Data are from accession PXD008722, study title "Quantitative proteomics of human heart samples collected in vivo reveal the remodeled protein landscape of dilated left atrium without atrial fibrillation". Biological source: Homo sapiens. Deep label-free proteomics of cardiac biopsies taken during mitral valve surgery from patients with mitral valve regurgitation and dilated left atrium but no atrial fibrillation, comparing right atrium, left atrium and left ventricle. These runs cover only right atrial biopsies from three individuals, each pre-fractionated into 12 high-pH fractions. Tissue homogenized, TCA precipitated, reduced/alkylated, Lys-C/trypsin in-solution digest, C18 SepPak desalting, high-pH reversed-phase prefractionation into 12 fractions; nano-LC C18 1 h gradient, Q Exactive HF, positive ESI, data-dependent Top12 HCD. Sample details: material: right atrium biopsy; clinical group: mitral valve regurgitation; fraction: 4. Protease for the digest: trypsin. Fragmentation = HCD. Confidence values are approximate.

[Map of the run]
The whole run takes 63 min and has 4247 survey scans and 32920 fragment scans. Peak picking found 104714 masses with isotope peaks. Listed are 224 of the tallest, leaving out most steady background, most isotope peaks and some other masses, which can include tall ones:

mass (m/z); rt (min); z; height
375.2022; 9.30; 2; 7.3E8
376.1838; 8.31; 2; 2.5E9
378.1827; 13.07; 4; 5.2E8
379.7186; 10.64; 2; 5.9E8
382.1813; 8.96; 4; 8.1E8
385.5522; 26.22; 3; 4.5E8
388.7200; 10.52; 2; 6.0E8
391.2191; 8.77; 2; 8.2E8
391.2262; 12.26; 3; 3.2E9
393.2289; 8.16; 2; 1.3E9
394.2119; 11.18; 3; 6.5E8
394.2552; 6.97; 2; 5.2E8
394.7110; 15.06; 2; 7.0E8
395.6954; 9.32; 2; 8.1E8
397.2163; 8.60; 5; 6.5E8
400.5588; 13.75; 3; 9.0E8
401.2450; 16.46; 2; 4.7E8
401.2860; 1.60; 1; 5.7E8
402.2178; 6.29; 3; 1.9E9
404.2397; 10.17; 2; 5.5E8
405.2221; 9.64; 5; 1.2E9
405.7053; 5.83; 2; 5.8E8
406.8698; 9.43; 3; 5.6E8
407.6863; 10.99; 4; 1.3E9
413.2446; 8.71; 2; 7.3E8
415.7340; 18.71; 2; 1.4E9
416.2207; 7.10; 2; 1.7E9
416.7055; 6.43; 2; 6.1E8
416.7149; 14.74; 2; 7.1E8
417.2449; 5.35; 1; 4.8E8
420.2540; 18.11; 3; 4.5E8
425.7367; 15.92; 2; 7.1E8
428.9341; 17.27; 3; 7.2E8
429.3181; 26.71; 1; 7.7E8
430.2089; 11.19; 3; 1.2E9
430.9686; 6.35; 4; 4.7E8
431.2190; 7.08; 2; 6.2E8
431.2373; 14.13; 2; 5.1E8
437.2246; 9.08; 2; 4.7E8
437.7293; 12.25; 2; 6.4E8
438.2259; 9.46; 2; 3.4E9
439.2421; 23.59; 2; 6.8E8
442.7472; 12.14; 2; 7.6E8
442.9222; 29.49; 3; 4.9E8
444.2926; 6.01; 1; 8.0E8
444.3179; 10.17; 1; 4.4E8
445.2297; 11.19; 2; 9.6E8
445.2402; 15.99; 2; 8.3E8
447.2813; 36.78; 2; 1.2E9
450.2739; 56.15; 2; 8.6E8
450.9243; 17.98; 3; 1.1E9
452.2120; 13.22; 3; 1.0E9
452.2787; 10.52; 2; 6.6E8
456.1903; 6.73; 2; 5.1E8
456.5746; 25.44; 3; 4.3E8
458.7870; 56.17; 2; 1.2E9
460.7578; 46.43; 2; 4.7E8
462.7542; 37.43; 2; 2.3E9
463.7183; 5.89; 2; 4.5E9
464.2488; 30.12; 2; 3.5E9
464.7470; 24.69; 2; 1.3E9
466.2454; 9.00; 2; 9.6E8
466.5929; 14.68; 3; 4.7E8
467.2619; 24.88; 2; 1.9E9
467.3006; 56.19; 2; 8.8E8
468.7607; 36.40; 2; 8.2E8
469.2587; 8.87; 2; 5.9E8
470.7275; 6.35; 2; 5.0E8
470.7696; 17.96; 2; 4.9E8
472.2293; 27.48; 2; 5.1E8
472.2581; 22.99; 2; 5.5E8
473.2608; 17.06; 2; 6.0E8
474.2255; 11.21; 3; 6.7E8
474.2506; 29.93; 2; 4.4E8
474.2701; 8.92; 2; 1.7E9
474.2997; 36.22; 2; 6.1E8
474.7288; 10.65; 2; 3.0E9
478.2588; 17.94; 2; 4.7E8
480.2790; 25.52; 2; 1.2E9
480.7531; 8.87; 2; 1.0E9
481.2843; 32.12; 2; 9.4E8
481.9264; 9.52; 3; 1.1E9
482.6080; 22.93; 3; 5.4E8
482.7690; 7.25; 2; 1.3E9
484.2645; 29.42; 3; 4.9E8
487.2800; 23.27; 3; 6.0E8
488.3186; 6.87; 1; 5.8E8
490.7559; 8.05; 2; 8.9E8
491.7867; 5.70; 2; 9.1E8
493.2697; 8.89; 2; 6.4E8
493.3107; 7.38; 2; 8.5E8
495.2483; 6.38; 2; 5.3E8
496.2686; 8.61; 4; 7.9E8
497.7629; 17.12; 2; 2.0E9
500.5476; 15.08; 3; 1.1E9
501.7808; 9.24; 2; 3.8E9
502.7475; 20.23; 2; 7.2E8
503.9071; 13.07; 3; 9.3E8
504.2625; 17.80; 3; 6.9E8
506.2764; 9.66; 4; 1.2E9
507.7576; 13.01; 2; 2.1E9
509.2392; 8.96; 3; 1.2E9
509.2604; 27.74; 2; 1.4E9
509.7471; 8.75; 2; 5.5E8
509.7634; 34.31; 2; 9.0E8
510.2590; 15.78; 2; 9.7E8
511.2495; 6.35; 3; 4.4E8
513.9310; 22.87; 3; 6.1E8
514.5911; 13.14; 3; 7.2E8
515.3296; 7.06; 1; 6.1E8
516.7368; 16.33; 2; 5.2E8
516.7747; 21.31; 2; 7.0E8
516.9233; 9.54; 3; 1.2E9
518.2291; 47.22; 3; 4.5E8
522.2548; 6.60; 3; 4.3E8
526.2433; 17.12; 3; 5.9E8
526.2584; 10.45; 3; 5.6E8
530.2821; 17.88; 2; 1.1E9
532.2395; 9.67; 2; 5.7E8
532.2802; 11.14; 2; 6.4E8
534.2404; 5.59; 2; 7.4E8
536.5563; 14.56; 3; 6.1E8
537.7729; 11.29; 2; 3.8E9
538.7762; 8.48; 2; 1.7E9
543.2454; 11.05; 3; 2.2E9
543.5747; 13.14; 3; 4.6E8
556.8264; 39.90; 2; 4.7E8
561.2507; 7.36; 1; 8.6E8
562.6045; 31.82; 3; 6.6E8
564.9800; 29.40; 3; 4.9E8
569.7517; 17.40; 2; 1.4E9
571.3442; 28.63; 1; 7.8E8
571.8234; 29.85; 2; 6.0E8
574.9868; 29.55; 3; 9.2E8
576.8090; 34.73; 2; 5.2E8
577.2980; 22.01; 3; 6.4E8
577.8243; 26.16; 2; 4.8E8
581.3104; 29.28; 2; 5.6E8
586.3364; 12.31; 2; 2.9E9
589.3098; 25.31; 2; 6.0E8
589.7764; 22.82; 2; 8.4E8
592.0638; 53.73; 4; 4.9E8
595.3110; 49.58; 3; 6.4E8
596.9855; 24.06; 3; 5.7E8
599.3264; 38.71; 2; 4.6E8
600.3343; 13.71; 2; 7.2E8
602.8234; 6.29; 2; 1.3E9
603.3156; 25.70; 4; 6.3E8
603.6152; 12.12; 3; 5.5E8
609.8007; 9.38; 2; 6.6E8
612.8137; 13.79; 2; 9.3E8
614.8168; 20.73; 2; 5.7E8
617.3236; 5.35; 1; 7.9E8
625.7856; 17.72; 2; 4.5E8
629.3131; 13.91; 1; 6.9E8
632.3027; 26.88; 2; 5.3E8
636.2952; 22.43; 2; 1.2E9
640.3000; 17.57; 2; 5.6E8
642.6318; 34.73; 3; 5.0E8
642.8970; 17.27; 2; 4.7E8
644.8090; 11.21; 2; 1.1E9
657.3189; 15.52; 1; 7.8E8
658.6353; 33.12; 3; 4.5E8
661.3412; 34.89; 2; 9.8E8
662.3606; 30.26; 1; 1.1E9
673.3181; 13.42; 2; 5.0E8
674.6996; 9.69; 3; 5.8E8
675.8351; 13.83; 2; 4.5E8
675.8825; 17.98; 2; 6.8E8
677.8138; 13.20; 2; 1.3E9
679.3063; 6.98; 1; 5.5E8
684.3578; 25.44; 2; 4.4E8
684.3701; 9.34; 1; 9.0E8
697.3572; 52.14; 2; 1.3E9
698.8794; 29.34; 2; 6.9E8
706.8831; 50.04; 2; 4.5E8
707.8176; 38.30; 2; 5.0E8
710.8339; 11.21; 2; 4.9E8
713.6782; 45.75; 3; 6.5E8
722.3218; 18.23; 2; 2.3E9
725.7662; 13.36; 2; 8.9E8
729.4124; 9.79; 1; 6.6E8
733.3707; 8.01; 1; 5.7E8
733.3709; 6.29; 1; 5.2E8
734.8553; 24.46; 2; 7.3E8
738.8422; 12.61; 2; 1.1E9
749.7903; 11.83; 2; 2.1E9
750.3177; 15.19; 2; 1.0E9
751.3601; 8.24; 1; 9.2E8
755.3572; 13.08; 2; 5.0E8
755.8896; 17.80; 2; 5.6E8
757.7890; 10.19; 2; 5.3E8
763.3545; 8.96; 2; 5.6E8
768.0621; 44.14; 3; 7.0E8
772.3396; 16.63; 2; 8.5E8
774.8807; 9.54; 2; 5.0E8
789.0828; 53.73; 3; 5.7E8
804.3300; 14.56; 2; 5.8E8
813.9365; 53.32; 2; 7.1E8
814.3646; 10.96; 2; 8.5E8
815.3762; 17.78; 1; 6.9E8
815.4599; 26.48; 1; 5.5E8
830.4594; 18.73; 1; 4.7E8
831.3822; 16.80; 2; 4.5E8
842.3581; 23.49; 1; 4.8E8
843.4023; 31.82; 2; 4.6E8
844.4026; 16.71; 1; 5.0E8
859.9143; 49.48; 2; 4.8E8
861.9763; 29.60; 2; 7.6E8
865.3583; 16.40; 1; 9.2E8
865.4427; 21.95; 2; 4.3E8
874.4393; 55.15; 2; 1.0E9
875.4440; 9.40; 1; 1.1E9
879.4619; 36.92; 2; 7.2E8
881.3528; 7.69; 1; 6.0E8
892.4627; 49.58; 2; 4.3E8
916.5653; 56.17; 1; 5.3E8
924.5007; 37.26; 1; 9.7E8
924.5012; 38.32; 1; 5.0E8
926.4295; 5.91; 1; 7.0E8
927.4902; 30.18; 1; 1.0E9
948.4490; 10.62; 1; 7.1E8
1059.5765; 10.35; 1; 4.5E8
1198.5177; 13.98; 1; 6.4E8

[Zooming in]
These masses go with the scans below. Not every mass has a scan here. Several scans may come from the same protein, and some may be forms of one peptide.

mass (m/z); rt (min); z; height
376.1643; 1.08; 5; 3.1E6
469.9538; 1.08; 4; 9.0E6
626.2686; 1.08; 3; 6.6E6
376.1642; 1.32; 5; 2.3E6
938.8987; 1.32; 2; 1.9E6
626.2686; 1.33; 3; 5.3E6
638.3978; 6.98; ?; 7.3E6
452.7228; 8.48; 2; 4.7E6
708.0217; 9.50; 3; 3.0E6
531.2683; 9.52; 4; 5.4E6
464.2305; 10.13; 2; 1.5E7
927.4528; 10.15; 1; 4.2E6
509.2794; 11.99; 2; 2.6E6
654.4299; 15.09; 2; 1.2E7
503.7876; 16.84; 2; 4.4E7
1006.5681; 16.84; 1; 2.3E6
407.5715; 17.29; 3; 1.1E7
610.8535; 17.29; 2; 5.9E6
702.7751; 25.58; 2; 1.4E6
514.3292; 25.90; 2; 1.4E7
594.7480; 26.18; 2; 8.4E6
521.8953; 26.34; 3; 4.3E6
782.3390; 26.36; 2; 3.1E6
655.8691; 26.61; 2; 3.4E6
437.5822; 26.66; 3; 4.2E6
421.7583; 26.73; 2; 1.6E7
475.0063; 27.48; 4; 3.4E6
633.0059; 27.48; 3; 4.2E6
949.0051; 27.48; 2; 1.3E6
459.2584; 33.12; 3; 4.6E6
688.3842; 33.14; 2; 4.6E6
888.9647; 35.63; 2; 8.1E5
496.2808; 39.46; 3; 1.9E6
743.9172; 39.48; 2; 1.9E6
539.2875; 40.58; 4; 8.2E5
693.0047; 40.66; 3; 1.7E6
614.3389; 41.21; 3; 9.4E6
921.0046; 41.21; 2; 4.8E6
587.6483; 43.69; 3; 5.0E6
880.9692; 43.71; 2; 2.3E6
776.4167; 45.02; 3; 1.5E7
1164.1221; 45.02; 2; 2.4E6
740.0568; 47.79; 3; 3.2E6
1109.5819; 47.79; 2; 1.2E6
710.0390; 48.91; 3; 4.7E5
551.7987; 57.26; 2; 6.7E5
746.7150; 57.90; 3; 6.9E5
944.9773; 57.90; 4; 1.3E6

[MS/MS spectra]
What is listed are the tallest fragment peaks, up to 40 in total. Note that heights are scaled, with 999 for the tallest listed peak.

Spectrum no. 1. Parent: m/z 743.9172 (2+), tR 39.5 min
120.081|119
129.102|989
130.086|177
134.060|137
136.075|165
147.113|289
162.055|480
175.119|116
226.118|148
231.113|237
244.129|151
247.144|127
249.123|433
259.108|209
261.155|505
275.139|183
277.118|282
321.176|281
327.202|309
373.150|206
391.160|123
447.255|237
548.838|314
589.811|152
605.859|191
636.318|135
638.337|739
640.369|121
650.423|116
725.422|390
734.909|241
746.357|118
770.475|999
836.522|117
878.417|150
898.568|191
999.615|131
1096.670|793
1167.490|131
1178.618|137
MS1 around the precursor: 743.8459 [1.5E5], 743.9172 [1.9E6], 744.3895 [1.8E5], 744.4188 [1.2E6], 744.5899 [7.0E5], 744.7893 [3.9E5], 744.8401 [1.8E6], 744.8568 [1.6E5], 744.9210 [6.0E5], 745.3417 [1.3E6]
Assigned peaks:
y7	770.475
y1-H2O	129.102
y10	1096.670
y2	261.155
a2	249.123
y10^2	548.838
internal PTK	327.202
y1	147.113
b2	277.118
parent-H2O^2	734.909
y4	447.255
b2-H2O	259.108
b3-H2O	373.150
y11^2	605.859
y8	898.568
y1-NH3	130.086
y2-NH3	244.129
y9	999.615
b3	391.160
F immonium	120.081
internal PTKPLL	650.423
Peptide: EFNPTKPLLSVNK
Match probability: 0.99
Other candidates: none in contention
Protein: Ataxin-2-like protein (ATXN2L, Q8WWM7)

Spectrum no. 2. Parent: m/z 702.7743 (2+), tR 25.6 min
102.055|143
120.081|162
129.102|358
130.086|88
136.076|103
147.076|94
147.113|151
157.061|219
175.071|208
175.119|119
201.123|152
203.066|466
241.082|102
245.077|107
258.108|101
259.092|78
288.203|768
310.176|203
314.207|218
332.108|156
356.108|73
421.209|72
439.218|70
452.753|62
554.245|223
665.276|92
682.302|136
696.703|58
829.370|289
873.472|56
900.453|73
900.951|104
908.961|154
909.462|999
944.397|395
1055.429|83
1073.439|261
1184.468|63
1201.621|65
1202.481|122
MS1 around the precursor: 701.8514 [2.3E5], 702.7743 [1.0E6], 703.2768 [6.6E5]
Assigned peaks:
b2	203.066
y7	944.397
y1-H2O	129.102
y6	829.370
y8	1073.439
y4	554.245
a2	175.071
y2	310.176
F immonium	120.081
b3	332.108
y1	147.113
E immonium	102.055
y5	682.302
y9	1202.481
internal DE	245.077
Y immonium	136.076
internal EE-H2O	241.082
y5-NH3	665.276
y1-NH3	130.086
y8-H2O	1055.429
internal EE	259.092
y3-H2O	421.209
y3	439.218
y9-H2O	1184.468
Peptide: SDEEDFQDEYK
Match probability: 0.99
Other candidates: none in contention
Protein: Sarcoplasmic reticulum histidine-rich calcium-binding protein (HRC, P23327)

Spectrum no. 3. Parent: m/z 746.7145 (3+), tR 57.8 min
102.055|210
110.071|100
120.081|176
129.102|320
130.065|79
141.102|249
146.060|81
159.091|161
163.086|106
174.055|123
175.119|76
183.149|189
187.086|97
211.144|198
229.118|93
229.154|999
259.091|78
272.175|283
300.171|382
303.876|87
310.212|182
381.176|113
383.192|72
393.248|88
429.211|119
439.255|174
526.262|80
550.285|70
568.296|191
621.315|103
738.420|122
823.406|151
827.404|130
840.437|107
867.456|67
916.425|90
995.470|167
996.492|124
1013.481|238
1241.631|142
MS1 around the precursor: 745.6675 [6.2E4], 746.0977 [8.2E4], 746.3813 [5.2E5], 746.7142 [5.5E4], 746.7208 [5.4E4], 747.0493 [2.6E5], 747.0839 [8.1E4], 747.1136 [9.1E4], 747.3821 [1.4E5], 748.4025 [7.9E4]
Assigned peaks: no ion series assigned
Peptide: no peptide assigned

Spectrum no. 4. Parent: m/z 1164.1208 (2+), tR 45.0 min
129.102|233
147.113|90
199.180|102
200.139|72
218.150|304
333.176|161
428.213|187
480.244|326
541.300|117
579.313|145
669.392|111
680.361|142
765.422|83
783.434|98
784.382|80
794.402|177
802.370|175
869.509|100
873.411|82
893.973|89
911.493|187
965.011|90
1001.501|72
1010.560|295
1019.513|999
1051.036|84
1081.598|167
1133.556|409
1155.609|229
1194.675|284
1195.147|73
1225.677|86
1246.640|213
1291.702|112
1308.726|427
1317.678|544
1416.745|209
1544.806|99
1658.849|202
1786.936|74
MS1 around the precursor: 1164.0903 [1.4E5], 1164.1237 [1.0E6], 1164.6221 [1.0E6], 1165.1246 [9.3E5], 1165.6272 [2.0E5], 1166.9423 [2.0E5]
Assigned peaks:
y9	1019.513
y12	1317.678
b13	1308.726
y10	1133.556
y4	480.244
y2	218.150
b10	1010.560
b12	1194.675
y1-H2O	129.102
parent-NH3^2	1155.609
y11	1246.640
y13	1416.745
y15	1658.849
b9	911.493
y7	794.402
b11	1081.598
y3	333.176
y5	579.313
y6	680.361
b6	541.300
b13-NH3	1291.702
b7	669.392
a2	199.180
y14	1544.806
b8	783.434
y18^2	965.011
y1	147.113
y16^2	893.973
y20^2	1051.036
b8-H2O	765.422
y16	1786.936
y2-H2O	200.139
y9-H2O	1001.501
Peptide: LIGDAAKNQVALNPQNTVFDAK
Match probability: 0.99
Other candidates: none in contention
Protein: Heat shock 70 kDa protein 1A (HSPA1A, P0DMV8)

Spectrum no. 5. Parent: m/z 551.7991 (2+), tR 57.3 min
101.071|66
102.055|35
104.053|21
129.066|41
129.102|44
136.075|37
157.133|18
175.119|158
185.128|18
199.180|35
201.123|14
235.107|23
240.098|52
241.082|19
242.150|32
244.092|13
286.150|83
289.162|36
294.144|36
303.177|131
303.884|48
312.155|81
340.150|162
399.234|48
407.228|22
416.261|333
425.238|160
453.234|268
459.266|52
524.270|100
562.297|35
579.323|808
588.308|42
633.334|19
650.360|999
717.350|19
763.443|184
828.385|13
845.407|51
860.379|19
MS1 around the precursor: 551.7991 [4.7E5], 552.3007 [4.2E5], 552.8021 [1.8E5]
Assigned peaks:
y5	650.360
y4	579.323
y3	416.261
b4	453.234
y6	763.443
b3	340.150
a4	425.238
y1	175.119
y2	303.177
b5	524.270
y2-NH3	286.150
a3	312.155
Q immonium	101.071
y3-NH3	399.234
Y immonium	136.075
y4-NH3	562.297
internal LQ	242.150
internal AY	235.107
y5-NH3	633.334
internal LA-CO	157.133
internal LA	185.128
Peptide: [-17.0265]-QDLLAYLQR
Match probability: 0.99
Other candidates: none in contention
Protein: Catenin alpha-1 (CTNNA1, P35221) (or a close relative)

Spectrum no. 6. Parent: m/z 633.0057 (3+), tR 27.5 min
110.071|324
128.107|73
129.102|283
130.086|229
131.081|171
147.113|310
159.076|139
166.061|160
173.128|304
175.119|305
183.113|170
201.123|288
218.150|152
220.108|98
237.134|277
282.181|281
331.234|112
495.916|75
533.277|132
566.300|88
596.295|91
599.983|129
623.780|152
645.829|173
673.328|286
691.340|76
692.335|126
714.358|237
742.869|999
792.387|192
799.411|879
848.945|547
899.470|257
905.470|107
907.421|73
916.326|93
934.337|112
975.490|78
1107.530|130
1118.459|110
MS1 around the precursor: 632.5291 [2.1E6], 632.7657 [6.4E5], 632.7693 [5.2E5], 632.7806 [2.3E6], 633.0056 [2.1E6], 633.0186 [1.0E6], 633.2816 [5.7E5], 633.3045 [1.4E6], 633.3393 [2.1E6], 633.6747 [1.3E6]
Assigned peaks:
y14^2	742.869
y15^2	799.411
y16^2	848.945
H immonium	110.071
y1	175.119
a2	173.128
b2	201.123
b3-H2O	282.181
internal HV	237.134
y17^2	899.470
y13^2	714.358
y12^2	645.829
internal GT-CO	131.081
b2-H2O	183.113
internal GT	159.076
y15^3	533.277
y17^3	599.983
y6	692.335
y11^2	596.295
y16^3	566.300
y9	907.421
Peptide: VTVLGHVQRGGTPSAFDR
Match probability: 0.99
Other candidates: none in contention
Protein: ATP-dependent 6-phosphofructokinase, muscle type (PFKM, P08237) (or a close relative)

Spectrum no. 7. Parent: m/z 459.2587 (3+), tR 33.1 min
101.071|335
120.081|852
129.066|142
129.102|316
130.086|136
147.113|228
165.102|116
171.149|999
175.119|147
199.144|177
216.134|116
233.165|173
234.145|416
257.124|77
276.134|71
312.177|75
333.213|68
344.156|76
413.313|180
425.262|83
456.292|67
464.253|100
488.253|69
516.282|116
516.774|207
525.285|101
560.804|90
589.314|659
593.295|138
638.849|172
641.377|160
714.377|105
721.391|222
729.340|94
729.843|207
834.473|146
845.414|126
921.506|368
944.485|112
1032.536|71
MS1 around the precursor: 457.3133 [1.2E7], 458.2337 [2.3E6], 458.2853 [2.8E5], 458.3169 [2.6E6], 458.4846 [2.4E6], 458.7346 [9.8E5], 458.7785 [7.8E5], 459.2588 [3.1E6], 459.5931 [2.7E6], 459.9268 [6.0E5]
Assigned peaks:
a2	171.149
y11^2	589.314
y2	234.145
y8	921.506
Q immonium	101.071
y1-H2O	129.102
y1	147.113
y6	721.391
y9-NH3^2	516.774
b2	199.144
y12^2	638.849
y7	834.473
internal GA	129.066
y5	593.295
y1-NH3	130.086
y9-H2O^2	516.282
y2-H2O	216.134
y9^2	525.285
y4	464.253
y10^2	560.804
internal GAQ	257.124
internal GAQS	344.156
y9-NH3	1032.536
internal KEMV	488.253
y3	333.213
Peptide: VVGAQSLKEMVSK
Match probability: 0.99
Other candidates: none in contention
Protein: 6-phosphogluconate dehydrogenase, decarboxylating (PGD, P52209)

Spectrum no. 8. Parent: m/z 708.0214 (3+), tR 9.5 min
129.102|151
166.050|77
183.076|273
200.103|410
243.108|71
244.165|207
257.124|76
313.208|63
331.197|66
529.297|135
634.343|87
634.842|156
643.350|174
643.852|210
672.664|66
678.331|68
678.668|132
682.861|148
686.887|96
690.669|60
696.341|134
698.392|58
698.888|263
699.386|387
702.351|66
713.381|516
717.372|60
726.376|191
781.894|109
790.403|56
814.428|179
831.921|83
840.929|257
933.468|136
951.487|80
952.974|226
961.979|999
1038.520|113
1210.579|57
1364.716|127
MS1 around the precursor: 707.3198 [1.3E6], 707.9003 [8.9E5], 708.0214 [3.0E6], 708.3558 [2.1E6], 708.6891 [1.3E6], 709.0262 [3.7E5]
Assigned peaks:
y19^2	961.979
y7	713.381
b2	200.103
b2-NH3	183.076
y16^2	840.929
y19-H2O^2	952.974
y2	244.165
y14^2	726.376
y8	814.428
y1-H2O	129.102
y13^2	682.861
y18^2	933.468
y5	529.297
b14-H2O^2	696.341
y13	1364.716
y10	1038.520
y15-NH3^2	781.894
y16-H2O^2	831.921
y9	951.487
b3	257.124
internal QGG	243.108
y3	331.197
parent-NH3^3	702.351
y14-H2O^2	717.372
y15^2	790.403
Peptide: AQGGQTQSPTKSHTPSPTSPK
Match probability: 0.99
Other candidates: none in contention
Protein: Adenylyl cyclase-associated protein 2 (CAP2, P40123)

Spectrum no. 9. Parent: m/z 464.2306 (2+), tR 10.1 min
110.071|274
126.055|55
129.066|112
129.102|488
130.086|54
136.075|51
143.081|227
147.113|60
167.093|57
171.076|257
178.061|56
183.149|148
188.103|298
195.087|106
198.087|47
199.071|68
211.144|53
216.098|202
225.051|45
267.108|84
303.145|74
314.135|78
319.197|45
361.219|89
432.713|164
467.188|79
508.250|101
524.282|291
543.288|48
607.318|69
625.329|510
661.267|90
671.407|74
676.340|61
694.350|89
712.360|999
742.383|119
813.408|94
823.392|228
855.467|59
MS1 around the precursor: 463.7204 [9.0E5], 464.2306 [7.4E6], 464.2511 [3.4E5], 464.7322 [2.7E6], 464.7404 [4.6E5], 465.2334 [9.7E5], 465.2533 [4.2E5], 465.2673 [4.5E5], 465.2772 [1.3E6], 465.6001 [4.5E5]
Assigned peaks:
y6	712.360
y5	625.329
a2	188.103
y4	524.282
b2	216.098
internal STYR	508.250
y7	813.408
y6-H2O	694.350
y3	361.219
y5-H2O	607.318
b2-NH3	199.071
Y immonium	136.075
b2-H2O	198.087
Peptide: NTSTYRVS
Match probability: 0.99
Other candidates: none in contention
Protein: [Pyruvate dehydrogenase (acetyl-transferring)] kinase isozyme 2, mitochondrial (PDK2, Q15119)

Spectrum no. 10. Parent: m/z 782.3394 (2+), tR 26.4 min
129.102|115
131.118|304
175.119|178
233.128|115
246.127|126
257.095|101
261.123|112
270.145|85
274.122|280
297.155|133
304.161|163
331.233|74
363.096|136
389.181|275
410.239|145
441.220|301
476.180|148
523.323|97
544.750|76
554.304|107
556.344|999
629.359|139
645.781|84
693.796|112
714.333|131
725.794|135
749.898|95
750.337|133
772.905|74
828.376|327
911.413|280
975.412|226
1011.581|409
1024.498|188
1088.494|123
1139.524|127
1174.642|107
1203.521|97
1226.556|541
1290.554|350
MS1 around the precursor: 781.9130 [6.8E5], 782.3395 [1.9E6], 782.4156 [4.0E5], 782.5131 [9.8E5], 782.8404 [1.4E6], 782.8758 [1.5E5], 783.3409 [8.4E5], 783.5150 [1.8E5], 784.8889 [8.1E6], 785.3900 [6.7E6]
Assigned peaks:
y10-CH4SO	1226.556
y10	1290.554
y6	828.376
y3	441.220
b2	274.122
y7-CH4SO	911.413
y7	975.412
y8-CH4SO	1024.498
y1	175.119
y2	304.161
b4	476.180
internal C[+57.0215]SD	363.096
y11^2	725.794
parent-CH4SO^2	750.337
y5	714.333
y9-CH4SO	1139.524
a2	246.127
y8	1088.494
y11-CH4SO^2	693.796
y4	554.304
y9	1203.521
y10^2	645.781
y8^2	544.750
Peptide: LC[+57.0215]SDLM[+15.9949]NC[+57.0215]LHER
Match probability: 0.99
Other candidates: none in contention
Protein: Protein kinase C and casein kinase substrate in neurons protein 2 (PACSIN2, Q9UNF0)
Further peaks fit a co-eluting peptide: PYQYPALTPEQKK, charge 2, m/z 781.91; its peaks: b2 261.123, b3 389.181, y5 629.359, y9 1011.581, y10 1174.642

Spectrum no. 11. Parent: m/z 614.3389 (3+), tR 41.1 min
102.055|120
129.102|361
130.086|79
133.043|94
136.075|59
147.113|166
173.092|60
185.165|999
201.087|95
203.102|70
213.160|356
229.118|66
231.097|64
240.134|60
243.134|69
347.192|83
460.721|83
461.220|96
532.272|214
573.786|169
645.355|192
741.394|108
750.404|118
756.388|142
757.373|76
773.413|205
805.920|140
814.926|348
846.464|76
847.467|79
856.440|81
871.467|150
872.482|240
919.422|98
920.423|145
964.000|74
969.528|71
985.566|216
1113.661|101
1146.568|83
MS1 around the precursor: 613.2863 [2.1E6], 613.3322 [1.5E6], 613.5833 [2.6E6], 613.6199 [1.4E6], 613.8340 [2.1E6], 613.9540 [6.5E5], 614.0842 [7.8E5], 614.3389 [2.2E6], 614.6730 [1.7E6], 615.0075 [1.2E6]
Assigned peaks:
a2	185.165
y1-H2O	129.102
b2	213.160
y14^2	814.926
y8	872.482
y9	985.566
y5	532.272
y7	773.413
y6	645.355
y1	147.113
y15^2	871.467
y7-NH3	756.388
y14-H2O^2	805.920
E immonium	102.055
y13^2	750.404
y13-H2O^2	741.394
y10	1113.661
internal AE	201.087
y3	347.192
b7	856.440
y1-NH3	130.086
b8	969.528
internal LE	243.134
internal AE-CO	173.092
Peptide: VLEEEQKLVQLGQAEK
Match probability: 0.99
Other candidates: none in contention
Protein: Ubiquinone biosynthesis protein COQ9, mitochondrial (COQ9, O75208)

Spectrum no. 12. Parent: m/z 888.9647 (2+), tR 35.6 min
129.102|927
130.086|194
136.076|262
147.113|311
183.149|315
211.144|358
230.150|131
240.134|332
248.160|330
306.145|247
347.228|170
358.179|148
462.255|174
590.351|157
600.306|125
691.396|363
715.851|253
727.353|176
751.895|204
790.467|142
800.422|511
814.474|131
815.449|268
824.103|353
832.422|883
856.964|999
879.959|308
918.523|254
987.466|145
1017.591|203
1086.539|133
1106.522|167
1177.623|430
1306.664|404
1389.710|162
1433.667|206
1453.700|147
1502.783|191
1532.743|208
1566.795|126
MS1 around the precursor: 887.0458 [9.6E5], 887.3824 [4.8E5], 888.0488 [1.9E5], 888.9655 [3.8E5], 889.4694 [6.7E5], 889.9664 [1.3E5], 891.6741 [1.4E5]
Assigned peaks:
parent-CH4SO^2	856.964
y1-H2O	129.102
y14^2	832.422
y14-CH4SO^2	800.422
y10	1177.623
y11	1306.664
y6	691.396
b2	211.144
y2	248.160
a2	183.149
y1	147.113
parent-H2O^2	879.959
y8	918.523
b12^2	715.851
y9	1017.591
y1-NH3	130.086
y13-CH4SO	1502.783
y12^2	727.353
y4	462.255
y3	347.228
y12-CH4SO	1389.710
y5	590.351
internal PLM[+15.9949]	358.179
y12	1453.700
b8	987.466
y7	790.467
b9	1086.539
y2-H2O	230.150
y13	1566.795
b5	600.306
Peptide: LPLM[+15.9949]EC[+57.0215]VQVTKDVTK
Match probability: 0.99
Other candidates: none in contention
Protein: ATP-dependent 6-phosphofructokinase, muscle type (PFKM, P08237)

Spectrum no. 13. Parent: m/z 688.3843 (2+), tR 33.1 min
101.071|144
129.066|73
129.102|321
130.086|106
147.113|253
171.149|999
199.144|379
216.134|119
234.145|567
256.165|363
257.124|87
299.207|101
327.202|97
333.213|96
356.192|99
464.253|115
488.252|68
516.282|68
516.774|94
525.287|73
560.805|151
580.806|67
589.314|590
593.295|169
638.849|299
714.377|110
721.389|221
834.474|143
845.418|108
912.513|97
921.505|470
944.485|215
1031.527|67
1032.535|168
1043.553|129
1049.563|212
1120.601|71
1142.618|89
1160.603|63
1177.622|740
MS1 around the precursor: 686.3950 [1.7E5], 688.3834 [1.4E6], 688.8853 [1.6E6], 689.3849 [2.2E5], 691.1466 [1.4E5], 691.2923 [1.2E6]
Same neutral mass as scan 7, at another charge and at about the same time. Shared peaks include scan 7's y5, y6, y7, y8, y9^2, y10^2, y11^2 and y12^2.
Assigned peaks:
a2	171.149
y11	1177.622
y11^2	589.314
y2	234.145
y8	921.505
b2	199.144
b3	256.165
y1-H2O	129.102
y12^2	638.849
y1	147.113
y6	721.389
y9	1049.563
y5	593.295
y9-NH3	1032.535
y10^2	560.805
Q immonium	101.071
y7	834.474
b10	1043.553
y2-H2O	216.134
y4	464.253
y1-NH3	130.086
a4	299.207
internal VGAQ	356.192
b4	327.202
b9	912.513
y3	333.213
y9-NH3^2	516.774
b11	1142.618
internal GAQ	257.124
internal GA	129.066
y9^2	525.287
y10	1120.601
internal KEMV	488.252
y9-H2O^2	516.282
y11-NH3^2	580.806
y11-NH3	1160.603
Peptide: VVGAQSLKEMVSK
Match probability: 0.99
Other candidates: none in contention
Protein: 6-phosphogluconate dehydrogenase, decarboxylating (PGD, P52209)

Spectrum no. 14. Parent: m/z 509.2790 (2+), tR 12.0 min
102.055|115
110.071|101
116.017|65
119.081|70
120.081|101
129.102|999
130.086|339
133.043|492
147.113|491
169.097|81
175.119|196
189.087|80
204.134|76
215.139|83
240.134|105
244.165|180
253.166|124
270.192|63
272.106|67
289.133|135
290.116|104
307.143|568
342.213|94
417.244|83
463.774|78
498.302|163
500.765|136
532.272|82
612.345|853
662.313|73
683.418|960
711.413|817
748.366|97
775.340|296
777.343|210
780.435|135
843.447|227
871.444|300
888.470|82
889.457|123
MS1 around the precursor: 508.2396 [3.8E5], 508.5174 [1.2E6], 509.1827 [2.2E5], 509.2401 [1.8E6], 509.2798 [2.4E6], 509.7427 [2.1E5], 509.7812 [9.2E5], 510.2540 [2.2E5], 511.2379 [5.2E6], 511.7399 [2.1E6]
Assigned peaks:
y1-H2O	129.102
a6	683.418
b5	612.345
b6	711.413
y2	307.143
C(cam) immonium	133.043
y1	147.113
y1-NH3	130.086
b7	871.444
a7	843.447
b4	498.302
parent-NH3^2	500.765
y2-H2O	289.133
b2-NH3	253.166
E immonium	102.055
y2-NH3	290.116
y6	748.366
b2	270.192
Peptide: IRVENVC[+57.0215]K
Match probability: 0.99
Other candidates: none in contention
Protein: Diphthine--ammonia ligase (DPH6, Q7L8W6)

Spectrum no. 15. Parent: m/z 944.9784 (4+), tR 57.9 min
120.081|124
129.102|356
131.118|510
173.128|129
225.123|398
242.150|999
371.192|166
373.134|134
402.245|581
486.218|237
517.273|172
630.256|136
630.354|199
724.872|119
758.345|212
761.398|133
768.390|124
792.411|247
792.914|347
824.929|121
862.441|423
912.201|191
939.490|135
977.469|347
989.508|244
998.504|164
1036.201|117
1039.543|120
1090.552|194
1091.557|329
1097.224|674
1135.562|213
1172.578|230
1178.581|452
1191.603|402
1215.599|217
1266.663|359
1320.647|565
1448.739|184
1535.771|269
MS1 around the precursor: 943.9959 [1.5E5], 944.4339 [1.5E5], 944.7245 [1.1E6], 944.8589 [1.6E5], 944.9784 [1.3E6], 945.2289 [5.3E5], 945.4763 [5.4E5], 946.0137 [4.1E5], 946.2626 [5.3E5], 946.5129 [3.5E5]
Assigned peaks:
b2	242.150
y31^3	1097.224
y4	402.245
y12	1320.647
y33^3	1178.581
y8	862.441
y11	1191.603
b2-NH3	225.123
y24^2	1266.663
y9	977.469
y10 M+1	1091.557
y14	1535.771
y18^2	989.508
b4	486.218
y32^3	1135.562
y6	630.354
y10	1090.552
y13	1448.739
y5	517.273
b3	371.192
internal PSLC[+57.0215]GD	630.256
internal QED	373.134
y7	761.398
y14^2	768.390
y15^2	824.929
y13^2	724.872
Peptide: IQEDPSLC[+57.0215]GDKPSISAVTVELSKETLDTMLDGLGR via the M+2 peak
Match probability: 0.99
Other candidates: none in contention
Protein: COMM domain-containing protein 9 (COMMD9, Q9P000)

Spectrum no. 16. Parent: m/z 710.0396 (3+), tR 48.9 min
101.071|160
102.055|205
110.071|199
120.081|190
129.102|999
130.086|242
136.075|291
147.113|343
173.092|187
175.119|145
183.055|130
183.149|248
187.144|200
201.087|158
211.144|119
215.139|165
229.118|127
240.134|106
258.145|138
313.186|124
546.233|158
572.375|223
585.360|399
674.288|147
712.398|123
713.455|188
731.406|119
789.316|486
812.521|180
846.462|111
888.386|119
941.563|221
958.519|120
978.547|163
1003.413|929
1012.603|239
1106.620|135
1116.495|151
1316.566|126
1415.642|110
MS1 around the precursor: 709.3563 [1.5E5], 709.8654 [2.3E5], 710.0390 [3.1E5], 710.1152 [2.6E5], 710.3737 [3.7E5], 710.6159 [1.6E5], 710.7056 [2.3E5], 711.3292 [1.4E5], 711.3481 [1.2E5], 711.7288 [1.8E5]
Assigned peaks:
y1-H2O	129.102
b8	1003.413
b6	789.316
y5	585.360
y1	147.113
internal PL-CO	183.149
y1-NH3	130.086
y9	1012.603
y8	941.563
a1	102.055
y6	713.455
internal AE-CO	173.092
y7	812.521
Q immonium	101.071
b4	546.233
internal AE	201.087
b9	1116.495
b5	674.288
y2-H2O	258.145
internal DL	229.118
b11	1316.566
internal PL	211.144
b7	888.386
b12	1415.642
Peptide: [+42.0106]-SREMQDVDLAEVKPLVEK
Match probability: 0.99
Other candidates: none in contention
Protein: Protein NDRG1 (NDRG1, Q92597)

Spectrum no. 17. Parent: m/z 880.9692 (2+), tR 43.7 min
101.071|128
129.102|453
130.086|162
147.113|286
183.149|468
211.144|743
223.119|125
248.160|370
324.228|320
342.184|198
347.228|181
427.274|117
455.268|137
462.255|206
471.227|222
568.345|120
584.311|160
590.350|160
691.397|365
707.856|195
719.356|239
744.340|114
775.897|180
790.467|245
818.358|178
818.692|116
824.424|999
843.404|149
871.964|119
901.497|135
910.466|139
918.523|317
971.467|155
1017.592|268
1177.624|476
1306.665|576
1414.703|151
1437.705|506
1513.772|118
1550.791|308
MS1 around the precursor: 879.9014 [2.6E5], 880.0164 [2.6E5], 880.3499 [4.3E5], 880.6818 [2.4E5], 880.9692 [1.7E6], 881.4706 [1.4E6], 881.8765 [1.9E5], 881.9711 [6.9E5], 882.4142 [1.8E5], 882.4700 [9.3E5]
Compared with scan 12, the neutral mass is about 15.99 Da lighter. The peaks in common include that scan's y4, y5, y6, y7, y8, y9, y10 and y11. Moved by the same mass, divided by the ion's charge: scan 12's b5 to 584.311, b8 to 971.467, b12^2 to 707.856, y12 to 1437.705, y12^2 to 719.356.
Assigned peaks:
y14^2	824.424
b2	211.144
y11	1306.665
y12	1437.705
y10	1177.624
a2	183.149
y1-H2O	129.102
y2	248.160
y6	691.397
b3	324.228
y8	918.523
y13	1550.791
y1	147.113
y9	1017.592
y7	790.467
y12^2	719.356
internal PLME	471.227
y4	462.255
internal PLM	342.184
b12^2	707.856
y3	347.228
y13^2	775.897
y1-NH3	130.086
b5	584.311
y5	590.350
b8	971.467
b12	1414.703
b7	843.404
b4	455.268
y8-NH3	901.497
Q immonium	101.071
parent-H2O^2	871.964
b13	1513.772
a4	427.274
b6	744.340
Peptide: LPLMEC[+57.0215]VQVTKDVTK
Match probability: 0.99
Other candidates: none in contention
Protein: ATP-dependent 6-phosphofructokinase, muscle type (PFKM, P08237)

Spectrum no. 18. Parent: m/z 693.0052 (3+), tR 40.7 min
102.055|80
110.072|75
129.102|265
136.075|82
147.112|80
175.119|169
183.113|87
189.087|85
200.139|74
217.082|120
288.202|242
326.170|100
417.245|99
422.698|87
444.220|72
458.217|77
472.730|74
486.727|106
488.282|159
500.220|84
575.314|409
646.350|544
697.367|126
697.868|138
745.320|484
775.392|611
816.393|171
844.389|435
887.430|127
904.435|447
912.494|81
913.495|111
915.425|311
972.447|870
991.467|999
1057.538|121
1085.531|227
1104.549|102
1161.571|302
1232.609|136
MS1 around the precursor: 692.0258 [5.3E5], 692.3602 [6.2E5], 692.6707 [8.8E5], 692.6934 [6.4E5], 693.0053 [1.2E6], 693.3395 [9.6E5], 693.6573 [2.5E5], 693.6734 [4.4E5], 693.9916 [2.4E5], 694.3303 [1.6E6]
Assigned peaks:
y9	991.467
b10	972.447
y7	775.392
y6	646.350
b7	745.320
y8	904.435
b8	844.389
y5	575.314
b9	915.425
y11	1161.571
y2	288.202
b11	1085.531
a8	816.393
y1	175.119
y4	488.282
y12	1232.609
a9	887.430
a11	1057.538
internal SE	217.082
b10^2	486.727
y10	1104.549
y3	417.245
b8^2	422.698
internal ST	189.087
b4	500.220
E immonium	102.055
b9^2	458.217
Peptide: NRNN[+0.9840]STGVAGLSEEASAELR via the M+1 peak
Match probability: 0.35
Other candidates: NRN[+0.9840]NSTGVAGLSEEASAELR via the M+1 peak (confidence 0.35); N[+0.9840]RNNSTGVAGLSEEASAELR via the M+1 peak (confidence 0.20)
Protein: Sarcoplasmic reticulum histidine-rich calcium-binding protein (HRC, P23327)

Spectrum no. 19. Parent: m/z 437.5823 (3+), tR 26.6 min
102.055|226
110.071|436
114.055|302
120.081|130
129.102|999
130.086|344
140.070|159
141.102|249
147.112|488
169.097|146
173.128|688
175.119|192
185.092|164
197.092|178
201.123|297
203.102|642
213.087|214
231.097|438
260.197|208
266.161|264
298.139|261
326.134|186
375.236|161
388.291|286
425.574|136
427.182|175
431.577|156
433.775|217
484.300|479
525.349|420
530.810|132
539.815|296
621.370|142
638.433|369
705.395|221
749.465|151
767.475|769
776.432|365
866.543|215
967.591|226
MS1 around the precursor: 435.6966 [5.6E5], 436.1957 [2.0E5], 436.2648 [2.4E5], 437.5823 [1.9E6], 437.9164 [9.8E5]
Assigned peaks:
y1-H2O	129.102
y6	767.475
internal TV-CO	173.128
internal TE-CO	203.102
y1	147.112
y8^2	484.300
internal TE	231.097
H immonium	110.071
y4	525.349
y5	638.433
y1-NH3	130.086
b1	114.055
internal TV	201.123
y9-H2O^2	539.815
y3	388.291
internal HK	266.161
y8	967.591
E immonium	102.055
y7^2	433.775
y7	866.543
internal TE-H2O	213.087
y2	260.197
b3-H2O	326.134
b2-H2O	197.092
b4-H2O	427.182
y6-H2O^2	375.236
parent-H2O^3	431.577
y6-H2O	749.465
Peptide: [+42.0106]-ATETVELHKLK
Match probability: 0.99
Other candidates: none in contention
Protein: SAP domain-containing ribonucleoprotein (SARNP, P82979)

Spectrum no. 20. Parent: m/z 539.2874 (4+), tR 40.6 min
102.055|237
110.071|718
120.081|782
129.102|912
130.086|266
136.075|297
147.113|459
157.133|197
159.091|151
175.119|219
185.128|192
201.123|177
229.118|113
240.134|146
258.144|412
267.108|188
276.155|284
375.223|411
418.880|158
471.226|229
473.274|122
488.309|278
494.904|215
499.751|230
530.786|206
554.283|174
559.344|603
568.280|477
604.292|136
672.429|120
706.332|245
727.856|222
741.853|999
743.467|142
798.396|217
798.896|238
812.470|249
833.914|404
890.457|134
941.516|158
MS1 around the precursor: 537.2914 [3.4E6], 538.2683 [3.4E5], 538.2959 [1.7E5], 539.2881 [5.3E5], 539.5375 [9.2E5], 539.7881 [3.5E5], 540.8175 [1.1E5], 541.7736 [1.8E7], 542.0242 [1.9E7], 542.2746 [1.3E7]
Assigned peaks:
b11^2	741.853
y1-H2O	129.102
F immonium	120.081
H immonium	110.071
y5	559.344
b8^2	568.280
y1	147.113
y2-H2O	258.144
y3	375.223
b13^2	833.914
y2	276.155
y4	488.309
y1-NH3	130.086
b10^2	706.332
b12^2 M+1	798.896
E immonium	102.055
b7^2	499.751
b10^3	471.226
b12^2	798.396
b11^3	494.904
internal AI-CO	157.133
internal AI	185.128
internal EH	267.108
internal VE-CO	201.123
W immonium	159.091
y7	743.467
b4	604.292
b14^2	890.457
y6	672.429
internal VE	229.118
Peptide: NRFWKEHHFEAIALVEK
Match probability: 0.99
Other candidates: none in contention
Protein: Aflatoxin B1 aldehyde reductase member 2 (AKR7A2, O43488)

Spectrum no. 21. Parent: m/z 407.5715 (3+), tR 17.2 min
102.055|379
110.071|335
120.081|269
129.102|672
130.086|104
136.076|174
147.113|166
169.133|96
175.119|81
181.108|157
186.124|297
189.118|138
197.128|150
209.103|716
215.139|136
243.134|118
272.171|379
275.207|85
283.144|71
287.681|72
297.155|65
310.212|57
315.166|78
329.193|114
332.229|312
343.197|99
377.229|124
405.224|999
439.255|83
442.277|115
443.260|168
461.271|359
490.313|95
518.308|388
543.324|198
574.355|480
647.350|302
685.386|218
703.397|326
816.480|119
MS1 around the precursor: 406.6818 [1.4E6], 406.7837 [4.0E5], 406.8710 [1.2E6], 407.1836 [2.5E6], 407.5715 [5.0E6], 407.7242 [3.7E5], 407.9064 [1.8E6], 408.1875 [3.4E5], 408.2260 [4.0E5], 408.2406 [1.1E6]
Assigned peaks:
b4	405.224
b2	209.103
y1-H2O	129.102
y5	574.355
b5	518.308
E immonium	102.055
y4	461.271
H immonium	110.071
y6	703.397
y3	332.229
b6	647.350
internal GK	186.124
y6-H2O	685.386
y4-H2O	443.260
y1	147.113
a2	181.108
internal PV	197.128
internal LE-CO	215.139
a4	377.229
y7	816.480
internal LE	243.134
y1-NH3	130.086
y6-H2O^2	343.197
internal PV-CO	169.133
a5	490.313
y2	275.207
internal PVLE	439.255
internal EGK	315.166
y5^2	287.681
internal EGK-H2O	297.155
internal PVL	310.212
Peptide: HAPVLELEGKK
Match probability: 0.99
Other candidates: none in contention
Protein: Adenylyl cyclase-associated protein 2 (CAP2, P40123)

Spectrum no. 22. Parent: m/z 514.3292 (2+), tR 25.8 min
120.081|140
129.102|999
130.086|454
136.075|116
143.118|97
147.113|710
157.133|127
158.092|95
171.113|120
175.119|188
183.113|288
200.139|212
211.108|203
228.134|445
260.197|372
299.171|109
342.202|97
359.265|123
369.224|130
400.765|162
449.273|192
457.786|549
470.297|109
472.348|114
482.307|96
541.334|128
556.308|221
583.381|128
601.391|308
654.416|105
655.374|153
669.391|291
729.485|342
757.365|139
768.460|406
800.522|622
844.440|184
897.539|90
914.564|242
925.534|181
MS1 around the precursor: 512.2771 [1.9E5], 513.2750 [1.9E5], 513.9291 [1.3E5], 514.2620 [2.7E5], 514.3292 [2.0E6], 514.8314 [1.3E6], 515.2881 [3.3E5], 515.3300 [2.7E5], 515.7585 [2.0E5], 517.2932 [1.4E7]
Assigned peaks:
y1-H2O	129.102
y1	147.113
y7	800.522
y8^2	457.786
y1-NH3	130.086
b2	228.134
b7	768.460
y2	260.197
y6	729.485
y5	601.391
b6	669.391
y8	914.564
b5	556.308
a2	200.139
b2-NH3	211.108
y8-NH3^2	449.273
y7^2	400.765
y5-H2O	583.381
y3	359.265
y4	472.348
internal KEIV	470.297
b3	299.171
internal EIV	342.202
y8-NH3	897.539
Peptide: LNAKEIVLK
Match probability: 0.99
Other candidates: none in contention
Protein: Succinate--CoA ligase [GDP-forming] subunit beta, mitochondrial (SUCLG2, Q96I99)

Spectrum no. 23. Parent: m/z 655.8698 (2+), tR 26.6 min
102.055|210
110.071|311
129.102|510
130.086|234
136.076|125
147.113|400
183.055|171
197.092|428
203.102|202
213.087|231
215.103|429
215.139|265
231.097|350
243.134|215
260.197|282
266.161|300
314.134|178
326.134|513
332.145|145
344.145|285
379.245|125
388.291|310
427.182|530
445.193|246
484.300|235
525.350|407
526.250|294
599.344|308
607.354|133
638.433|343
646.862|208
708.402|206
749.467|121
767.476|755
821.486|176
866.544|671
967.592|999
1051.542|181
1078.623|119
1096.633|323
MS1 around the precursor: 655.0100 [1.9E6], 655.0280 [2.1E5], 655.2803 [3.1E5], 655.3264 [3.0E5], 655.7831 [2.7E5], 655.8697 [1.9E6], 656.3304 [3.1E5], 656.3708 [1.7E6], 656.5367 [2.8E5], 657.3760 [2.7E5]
The same neutral mass as scan 19, at another charge and at about the same time. Shared peaks include that scan's y2, y3, y4, y5, y6, y7, y8 and y8^2.
Assigned peaks:
y8	967.592
y6	767.476
y7	866.544
b4-H2O	427.182
b3-H2O	326.134
y1-H2O	129.102
b2	215.103
b2-H2O	197.092
y4	525.350
y1	147.113
internal TE	231.097
y5	638.433
y9	1096.633
H immonium	110.071
y3	388.291
y10^2	599.344
internal HK	266.161
b5-H2O	526.250
b3	344.145
y2	260.197
internal EL-CO	215.139
b4	445.193
y8^2	484.300
y1-NH3	130.086
internal TE-H2O	213.087
internal EL	243.134
E immonium	102.055
parent-H2O^2	646.862
internal TE-CO	203.102
b9	1051.542
internal TET-H2O	314.134
internal TET	332.145
internal LHK	379.245
y6-H2O	749.467
y9-H2O	1078.623
Peptide: [+42.0106]-ATETVELHKLK
Match probability: 0.99
Other candidates: none in contention
Protein: SAP domain-containing ribonucleoprotein (SARNP, P82979)

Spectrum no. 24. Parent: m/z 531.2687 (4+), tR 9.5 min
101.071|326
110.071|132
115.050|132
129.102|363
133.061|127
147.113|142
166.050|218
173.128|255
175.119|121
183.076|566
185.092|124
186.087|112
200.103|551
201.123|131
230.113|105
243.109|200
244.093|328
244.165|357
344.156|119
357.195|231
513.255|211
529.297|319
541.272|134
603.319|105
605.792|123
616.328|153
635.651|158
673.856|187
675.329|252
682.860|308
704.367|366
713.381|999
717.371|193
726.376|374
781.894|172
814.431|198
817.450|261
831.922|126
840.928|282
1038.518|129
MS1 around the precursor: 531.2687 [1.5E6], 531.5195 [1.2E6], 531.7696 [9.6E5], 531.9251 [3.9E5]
Same neutral mass as scan 8, in a different charge state and at about the same time. Shared peaks include scan 8's y2, y5, y7, y8, y10, y13^2, y14^2 and y16^2.
Assigned peaks:
y7	713.381
b2-NH3	183.076
b2	200.103
y14^2	726.376
y1-H2O	129.102
y2	244.165
Q immonium	101.071
y5	529.297
y13^2	682.860
y16^2	840.928
y7^2	357.195
internal QGG	243.109
y8	814.431
y14-H2O^2	717.371
y13-H2O^2	673.856
y15-NH3^2	781.894
y6	616.328
y1	147.113
internal GG	115.050
H immonium	110.071
y10	1038.518
y16-H2O^2	831.922
internal SP	185.092
internal GGQT	344.156
internal QG	186.087
internal QT	230.113
Peptide: AQGGQTQSPTKSHTPSPTSPK
Match probability: 0.99
Other candidates: none in contention
Protein: Adenylyl cyclase-associated protein 2 (CAP2, P40123)

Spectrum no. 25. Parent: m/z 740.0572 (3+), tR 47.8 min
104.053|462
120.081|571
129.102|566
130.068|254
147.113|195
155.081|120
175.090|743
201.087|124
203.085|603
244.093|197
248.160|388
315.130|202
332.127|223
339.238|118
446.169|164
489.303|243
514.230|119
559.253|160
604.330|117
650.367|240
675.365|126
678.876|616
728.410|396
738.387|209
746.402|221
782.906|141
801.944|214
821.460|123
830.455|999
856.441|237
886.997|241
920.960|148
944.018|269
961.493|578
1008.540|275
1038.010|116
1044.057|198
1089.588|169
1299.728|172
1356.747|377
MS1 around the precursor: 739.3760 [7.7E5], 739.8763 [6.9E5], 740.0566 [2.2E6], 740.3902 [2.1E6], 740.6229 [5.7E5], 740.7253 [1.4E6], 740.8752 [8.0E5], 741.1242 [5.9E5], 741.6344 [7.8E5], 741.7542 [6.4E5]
Assigned peaks:
y16^2	830.455
a2	175.090
y13^2	678.876
b2	203.085
y9	961.493
F immonium	120.081
y1-H2O	129.102
M immonium	104.053
y14^2	728.410
y2	248.160
y13	1356.747
y19^2	1008.540
y18^2	944.018
y4	489.303
y17^2	886.997
y12^2	650.367
b3	332.127
y7	746.402
y15^2	801.944
internal AEN	315.130
y20^2	1044.057
internal EN	244.093
y1	147.113
y12	1299.728
y10	1089.588
b4	446.169
b5	559.253
y6	675.365
internal AE	201.087
internal GP	155.081
internal PLK	339.238
y5	604.330
Peptide: MAENLGFVGPLKSQAADQITK
Match probability: 0.99
Other candidates: none in contention
Protein: Succinate--CoA ligase [GDP-forming] subunit beta, mitochondrial (SUCLG2, Q96I99)

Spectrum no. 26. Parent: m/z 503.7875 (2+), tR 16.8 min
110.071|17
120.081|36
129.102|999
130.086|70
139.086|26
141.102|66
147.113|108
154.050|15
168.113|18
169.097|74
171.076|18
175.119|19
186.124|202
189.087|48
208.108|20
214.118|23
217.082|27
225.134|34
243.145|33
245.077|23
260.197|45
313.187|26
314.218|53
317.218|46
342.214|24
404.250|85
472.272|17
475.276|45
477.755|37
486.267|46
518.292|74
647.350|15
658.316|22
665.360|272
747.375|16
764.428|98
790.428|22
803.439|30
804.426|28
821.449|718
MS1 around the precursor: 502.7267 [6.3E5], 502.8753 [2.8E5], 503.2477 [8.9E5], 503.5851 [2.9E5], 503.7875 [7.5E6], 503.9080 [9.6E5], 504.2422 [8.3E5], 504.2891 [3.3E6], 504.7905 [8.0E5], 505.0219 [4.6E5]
Assigned peaks:
y1-H2O	129.102
y8	821.449
y6	665.360
b2	186.124
y1	147.113
y7	764.428
y4	404.250
y5	518.292
b2-NH3	169.097
y1-NH3	130.086
a4	314.218
y3	317.218
y9^2	475.276
y2	260.197
F immonium	120.081
b3-H2O	225.134
b3	243.145
y8-H2O	803.439
y8-NH3	804.426
b4	342.214
b2-H2O	168.113
b8	747.375
y6-H2O	647.350
Peptide: GKGVFNSGLK
Match probability: 0.99
Other candidates: none in contention
Protein: Succinate--CoA ligase [GDP-forming] subunit beta, mitochondrial (SUCLG2, Q96I99)

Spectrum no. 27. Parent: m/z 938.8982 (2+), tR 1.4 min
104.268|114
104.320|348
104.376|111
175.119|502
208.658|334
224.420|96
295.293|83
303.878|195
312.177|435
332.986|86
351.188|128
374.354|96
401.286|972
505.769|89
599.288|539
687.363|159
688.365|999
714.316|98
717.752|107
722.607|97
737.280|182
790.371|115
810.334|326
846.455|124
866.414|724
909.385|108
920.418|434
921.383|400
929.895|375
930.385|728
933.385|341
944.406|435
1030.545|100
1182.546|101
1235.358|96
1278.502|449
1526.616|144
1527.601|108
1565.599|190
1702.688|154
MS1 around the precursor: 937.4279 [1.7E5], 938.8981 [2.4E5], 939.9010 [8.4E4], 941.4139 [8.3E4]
Assigned peaks:
parent-NH3^2	930.385
y5	599.288
y1	175.119
b12	1278.502
y8	944.406
y2	312.177
parent-H2O^2	929.895
b9	933.385
b16	1702.688
y14	1526.616
b3	351.188
y6	714.316
Peptide: GHRGHGSEDTEDSAEHR
Match probability: 0.90
Other candidates: none in contention
Protein: Sarcoplasmic reticulum histidine-rich calcium-binding protein (HRC, P23327)

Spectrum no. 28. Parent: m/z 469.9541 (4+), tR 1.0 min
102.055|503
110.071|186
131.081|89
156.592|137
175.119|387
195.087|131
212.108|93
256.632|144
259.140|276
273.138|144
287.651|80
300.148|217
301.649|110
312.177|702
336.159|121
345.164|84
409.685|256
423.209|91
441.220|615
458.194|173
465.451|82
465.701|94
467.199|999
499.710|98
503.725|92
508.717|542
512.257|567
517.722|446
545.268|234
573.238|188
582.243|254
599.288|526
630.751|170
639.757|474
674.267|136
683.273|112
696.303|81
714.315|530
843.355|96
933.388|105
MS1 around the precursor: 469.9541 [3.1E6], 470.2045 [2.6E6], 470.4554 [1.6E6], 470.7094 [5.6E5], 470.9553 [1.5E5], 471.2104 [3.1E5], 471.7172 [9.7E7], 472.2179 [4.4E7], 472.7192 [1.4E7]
The same neutral mass as scan 27, at another charge and at about the same time. Shared peaks include that scan's b9, y1, y2, y5 and y6.
Assigned peaks:
b9^2	467.199
y2	312.177
y3	441.220
y4	512.257
b10-H2O^2	508.717
y6	714.315
y5	599.288
E immonium	102.055
b12^2	639.757
b10^2	517.722
y1	175.119
b8^2	409.685
b11^2	582.243
b5	545.268
y5^2	300.148
b11-H2O^2	573.238
H immonium	110.071
b9-H2O^2	458.194
b12-H2O^2	630.751
b5^2	273.138
y4^2	256.632
y2^2	156.592
b13-H2O^2	674.267
b2	195.087
b7-H2O^2	336.159
b13^2	683.273
b6^2	301.649
b9	933.388
y7	843.355
parent-H2O^4 M+1	465.701
y3-H2O^2	212.108
y3-H2O	423.209
b7^2	345.164
parent-H2O^4	465.451
y6-H2O	696.303
Peptide: GHRGHGSEDTEDSAEHR
Match probability: 0.99
Other candidates: none in contention
Protein: Sarcoplasmic reticulum histidine-rich calcium-binding protein (HRC, P23327)

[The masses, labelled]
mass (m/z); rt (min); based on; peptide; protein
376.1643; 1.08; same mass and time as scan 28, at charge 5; GHRGHGSEDTEDSAEHR; HRC
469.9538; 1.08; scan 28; GHRGHGSEDTEDSAEHR; HRC
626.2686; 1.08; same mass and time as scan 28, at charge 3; GHRGHGSEDTEDSAEHR; HRC
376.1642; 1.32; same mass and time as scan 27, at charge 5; GHRGHGSEDTEDSAEHR; HRC
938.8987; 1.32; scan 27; GHRGHGSEDTEDSAEHR; HRC
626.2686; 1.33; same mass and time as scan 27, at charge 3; GHRGHGSEDTEDSAEHR; HRC
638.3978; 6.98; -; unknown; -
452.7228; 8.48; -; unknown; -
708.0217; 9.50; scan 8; AQGGQTQSPTKSHTPSPTSPK; CAP2
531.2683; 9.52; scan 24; AQGGQTQSPTKSHTPSPTSPK; CAP2
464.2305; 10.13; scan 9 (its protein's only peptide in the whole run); NTSTYRVS; PDK2 (rests on one peptide)
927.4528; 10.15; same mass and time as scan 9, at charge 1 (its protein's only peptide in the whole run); NTSTYRVS; PDK2 (rests on one peptide)
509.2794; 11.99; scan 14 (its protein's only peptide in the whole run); IRVENVC[+57.0215]K; DPH6 (rests on one peptide)
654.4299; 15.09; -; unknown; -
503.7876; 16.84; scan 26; GKGVFNSGLK; SUCLG2
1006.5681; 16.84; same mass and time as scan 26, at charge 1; GKGVFNSGLK; SUCLG2
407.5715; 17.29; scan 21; HAPVLELEGKK; CAP2
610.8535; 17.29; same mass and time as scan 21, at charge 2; HAPVLELEGKK; CAP2
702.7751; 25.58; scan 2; SDEEDFQDEYK; HRC
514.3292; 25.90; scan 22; LNAKEIVLK; SUCLG2
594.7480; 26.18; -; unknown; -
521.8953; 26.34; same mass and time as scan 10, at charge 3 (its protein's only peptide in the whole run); LC[+57.0215]SDLM[+15.9949]NC[+57.0215]LHER; PACSIN2 (rests on one peptide)
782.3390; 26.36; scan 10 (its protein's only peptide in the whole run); LC[+57.0215]SDLM[+15.9949]NC[+57.0215]LHER; PACSIN2 (rests on one peptide)
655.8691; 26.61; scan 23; [+42.0106]-ATETVELHKLK; SARNP
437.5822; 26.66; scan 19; [+42.0106]-ATETVELHKLK; SARNP
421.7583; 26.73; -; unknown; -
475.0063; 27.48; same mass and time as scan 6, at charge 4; VTVLGHVQRGGTPSAFDR; PFKM (or a close relative)
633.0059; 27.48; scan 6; VTVLGHVQRGGTPSAFDR; PFKM (or a close relative)
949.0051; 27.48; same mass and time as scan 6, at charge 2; VTVLGHVQRGGTPSAFDR; PFKM (or a close relative)
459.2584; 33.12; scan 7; VVGAQSLKEMVSK; PGD
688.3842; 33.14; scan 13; VVGAQSLKEMVSK; PGD
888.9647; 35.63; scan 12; LPLM[+15.9949]EC[+57.0215]VQVTKDVTK; PFKM
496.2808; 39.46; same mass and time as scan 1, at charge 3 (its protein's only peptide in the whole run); EFNPTKPLLSVNK; ATXN2L (rests on one peptide)
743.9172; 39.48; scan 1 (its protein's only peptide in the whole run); EFNPTKPLLSVNK; ATXN2L (rests on one peptide)
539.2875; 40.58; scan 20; NRFWKEHHFEAIALVEK; AKR7A2
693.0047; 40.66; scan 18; NRNN[+0.9840]STGVAGLSEEASAELR via the M+1 peak (uncertain); HRC
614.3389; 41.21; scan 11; VLEEEQKLVQLGQAEK; COQ9
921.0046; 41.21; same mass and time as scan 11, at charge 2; VLEEEQKLVQLGQAEK; COQ9
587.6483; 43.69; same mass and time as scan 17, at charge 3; LPLMEC[+57.0215]VQVTKDVTK; PFKM
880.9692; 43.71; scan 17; LPLMEC[+57.0215]VQVTKDVTK; PFKM
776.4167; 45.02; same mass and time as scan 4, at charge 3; LIGDAAKNQVALNPQNTVFDAK; HSPA1A
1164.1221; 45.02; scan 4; LIGDAAKNQVALNPQNTVFDAK; HSPA1A
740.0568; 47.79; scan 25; MAENLGFVGPLKSQAADQITK; SUCLG2
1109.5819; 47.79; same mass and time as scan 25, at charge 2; MAENLGFVGPLKSQAADQITK; SUCLG2
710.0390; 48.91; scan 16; [+42.0106]-SREMQDVDLAEVKPLVEK; NDRG1
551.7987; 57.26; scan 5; [-17.0265]-QDLLAYLQR; CTNNA1 (or a close relative)
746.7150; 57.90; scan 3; unknown; -
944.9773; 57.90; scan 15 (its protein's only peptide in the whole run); IQEDPSLC[+57.0215]GDKPSISAVTVELSKETLDTMLDGLGR via the M+2 peak; COMMD9 (rests on one peptide)

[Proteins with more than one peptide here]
- Scans 2, 18, 27 and 28: 3 peptides of Sarcoplasmic reticulum histidine-rich calcium-binding protein (HRC, P23327). These scans cover residues 39-58, 133-149 and 401-411 of its 699 residues.
- Scans 6, 12 and 17: 2 peptides of ATP-dependent 6-phosphofructokinase, muscle type (PFKM, P08237). These scans cover residues 293-310 and 346-360 of its 780 residues. 1 of the peptides could also come from a close relative.
- Scans 8, 21 and 24: 2 peptides of Adenylyl cyclase-associated protein 2 (CAP2, P40123). These scans cover residues 294-314 and 321-331 of its 477 residues.
- Scans 22, 25 and 26: 3 peptides of Succinate--CoA ligase [GDP-forming] subunit beta, mitochondrial (SUCLG2, Q96I99). These scans cover residues 75-83, 92-101 and 207-227 of its 432 residues.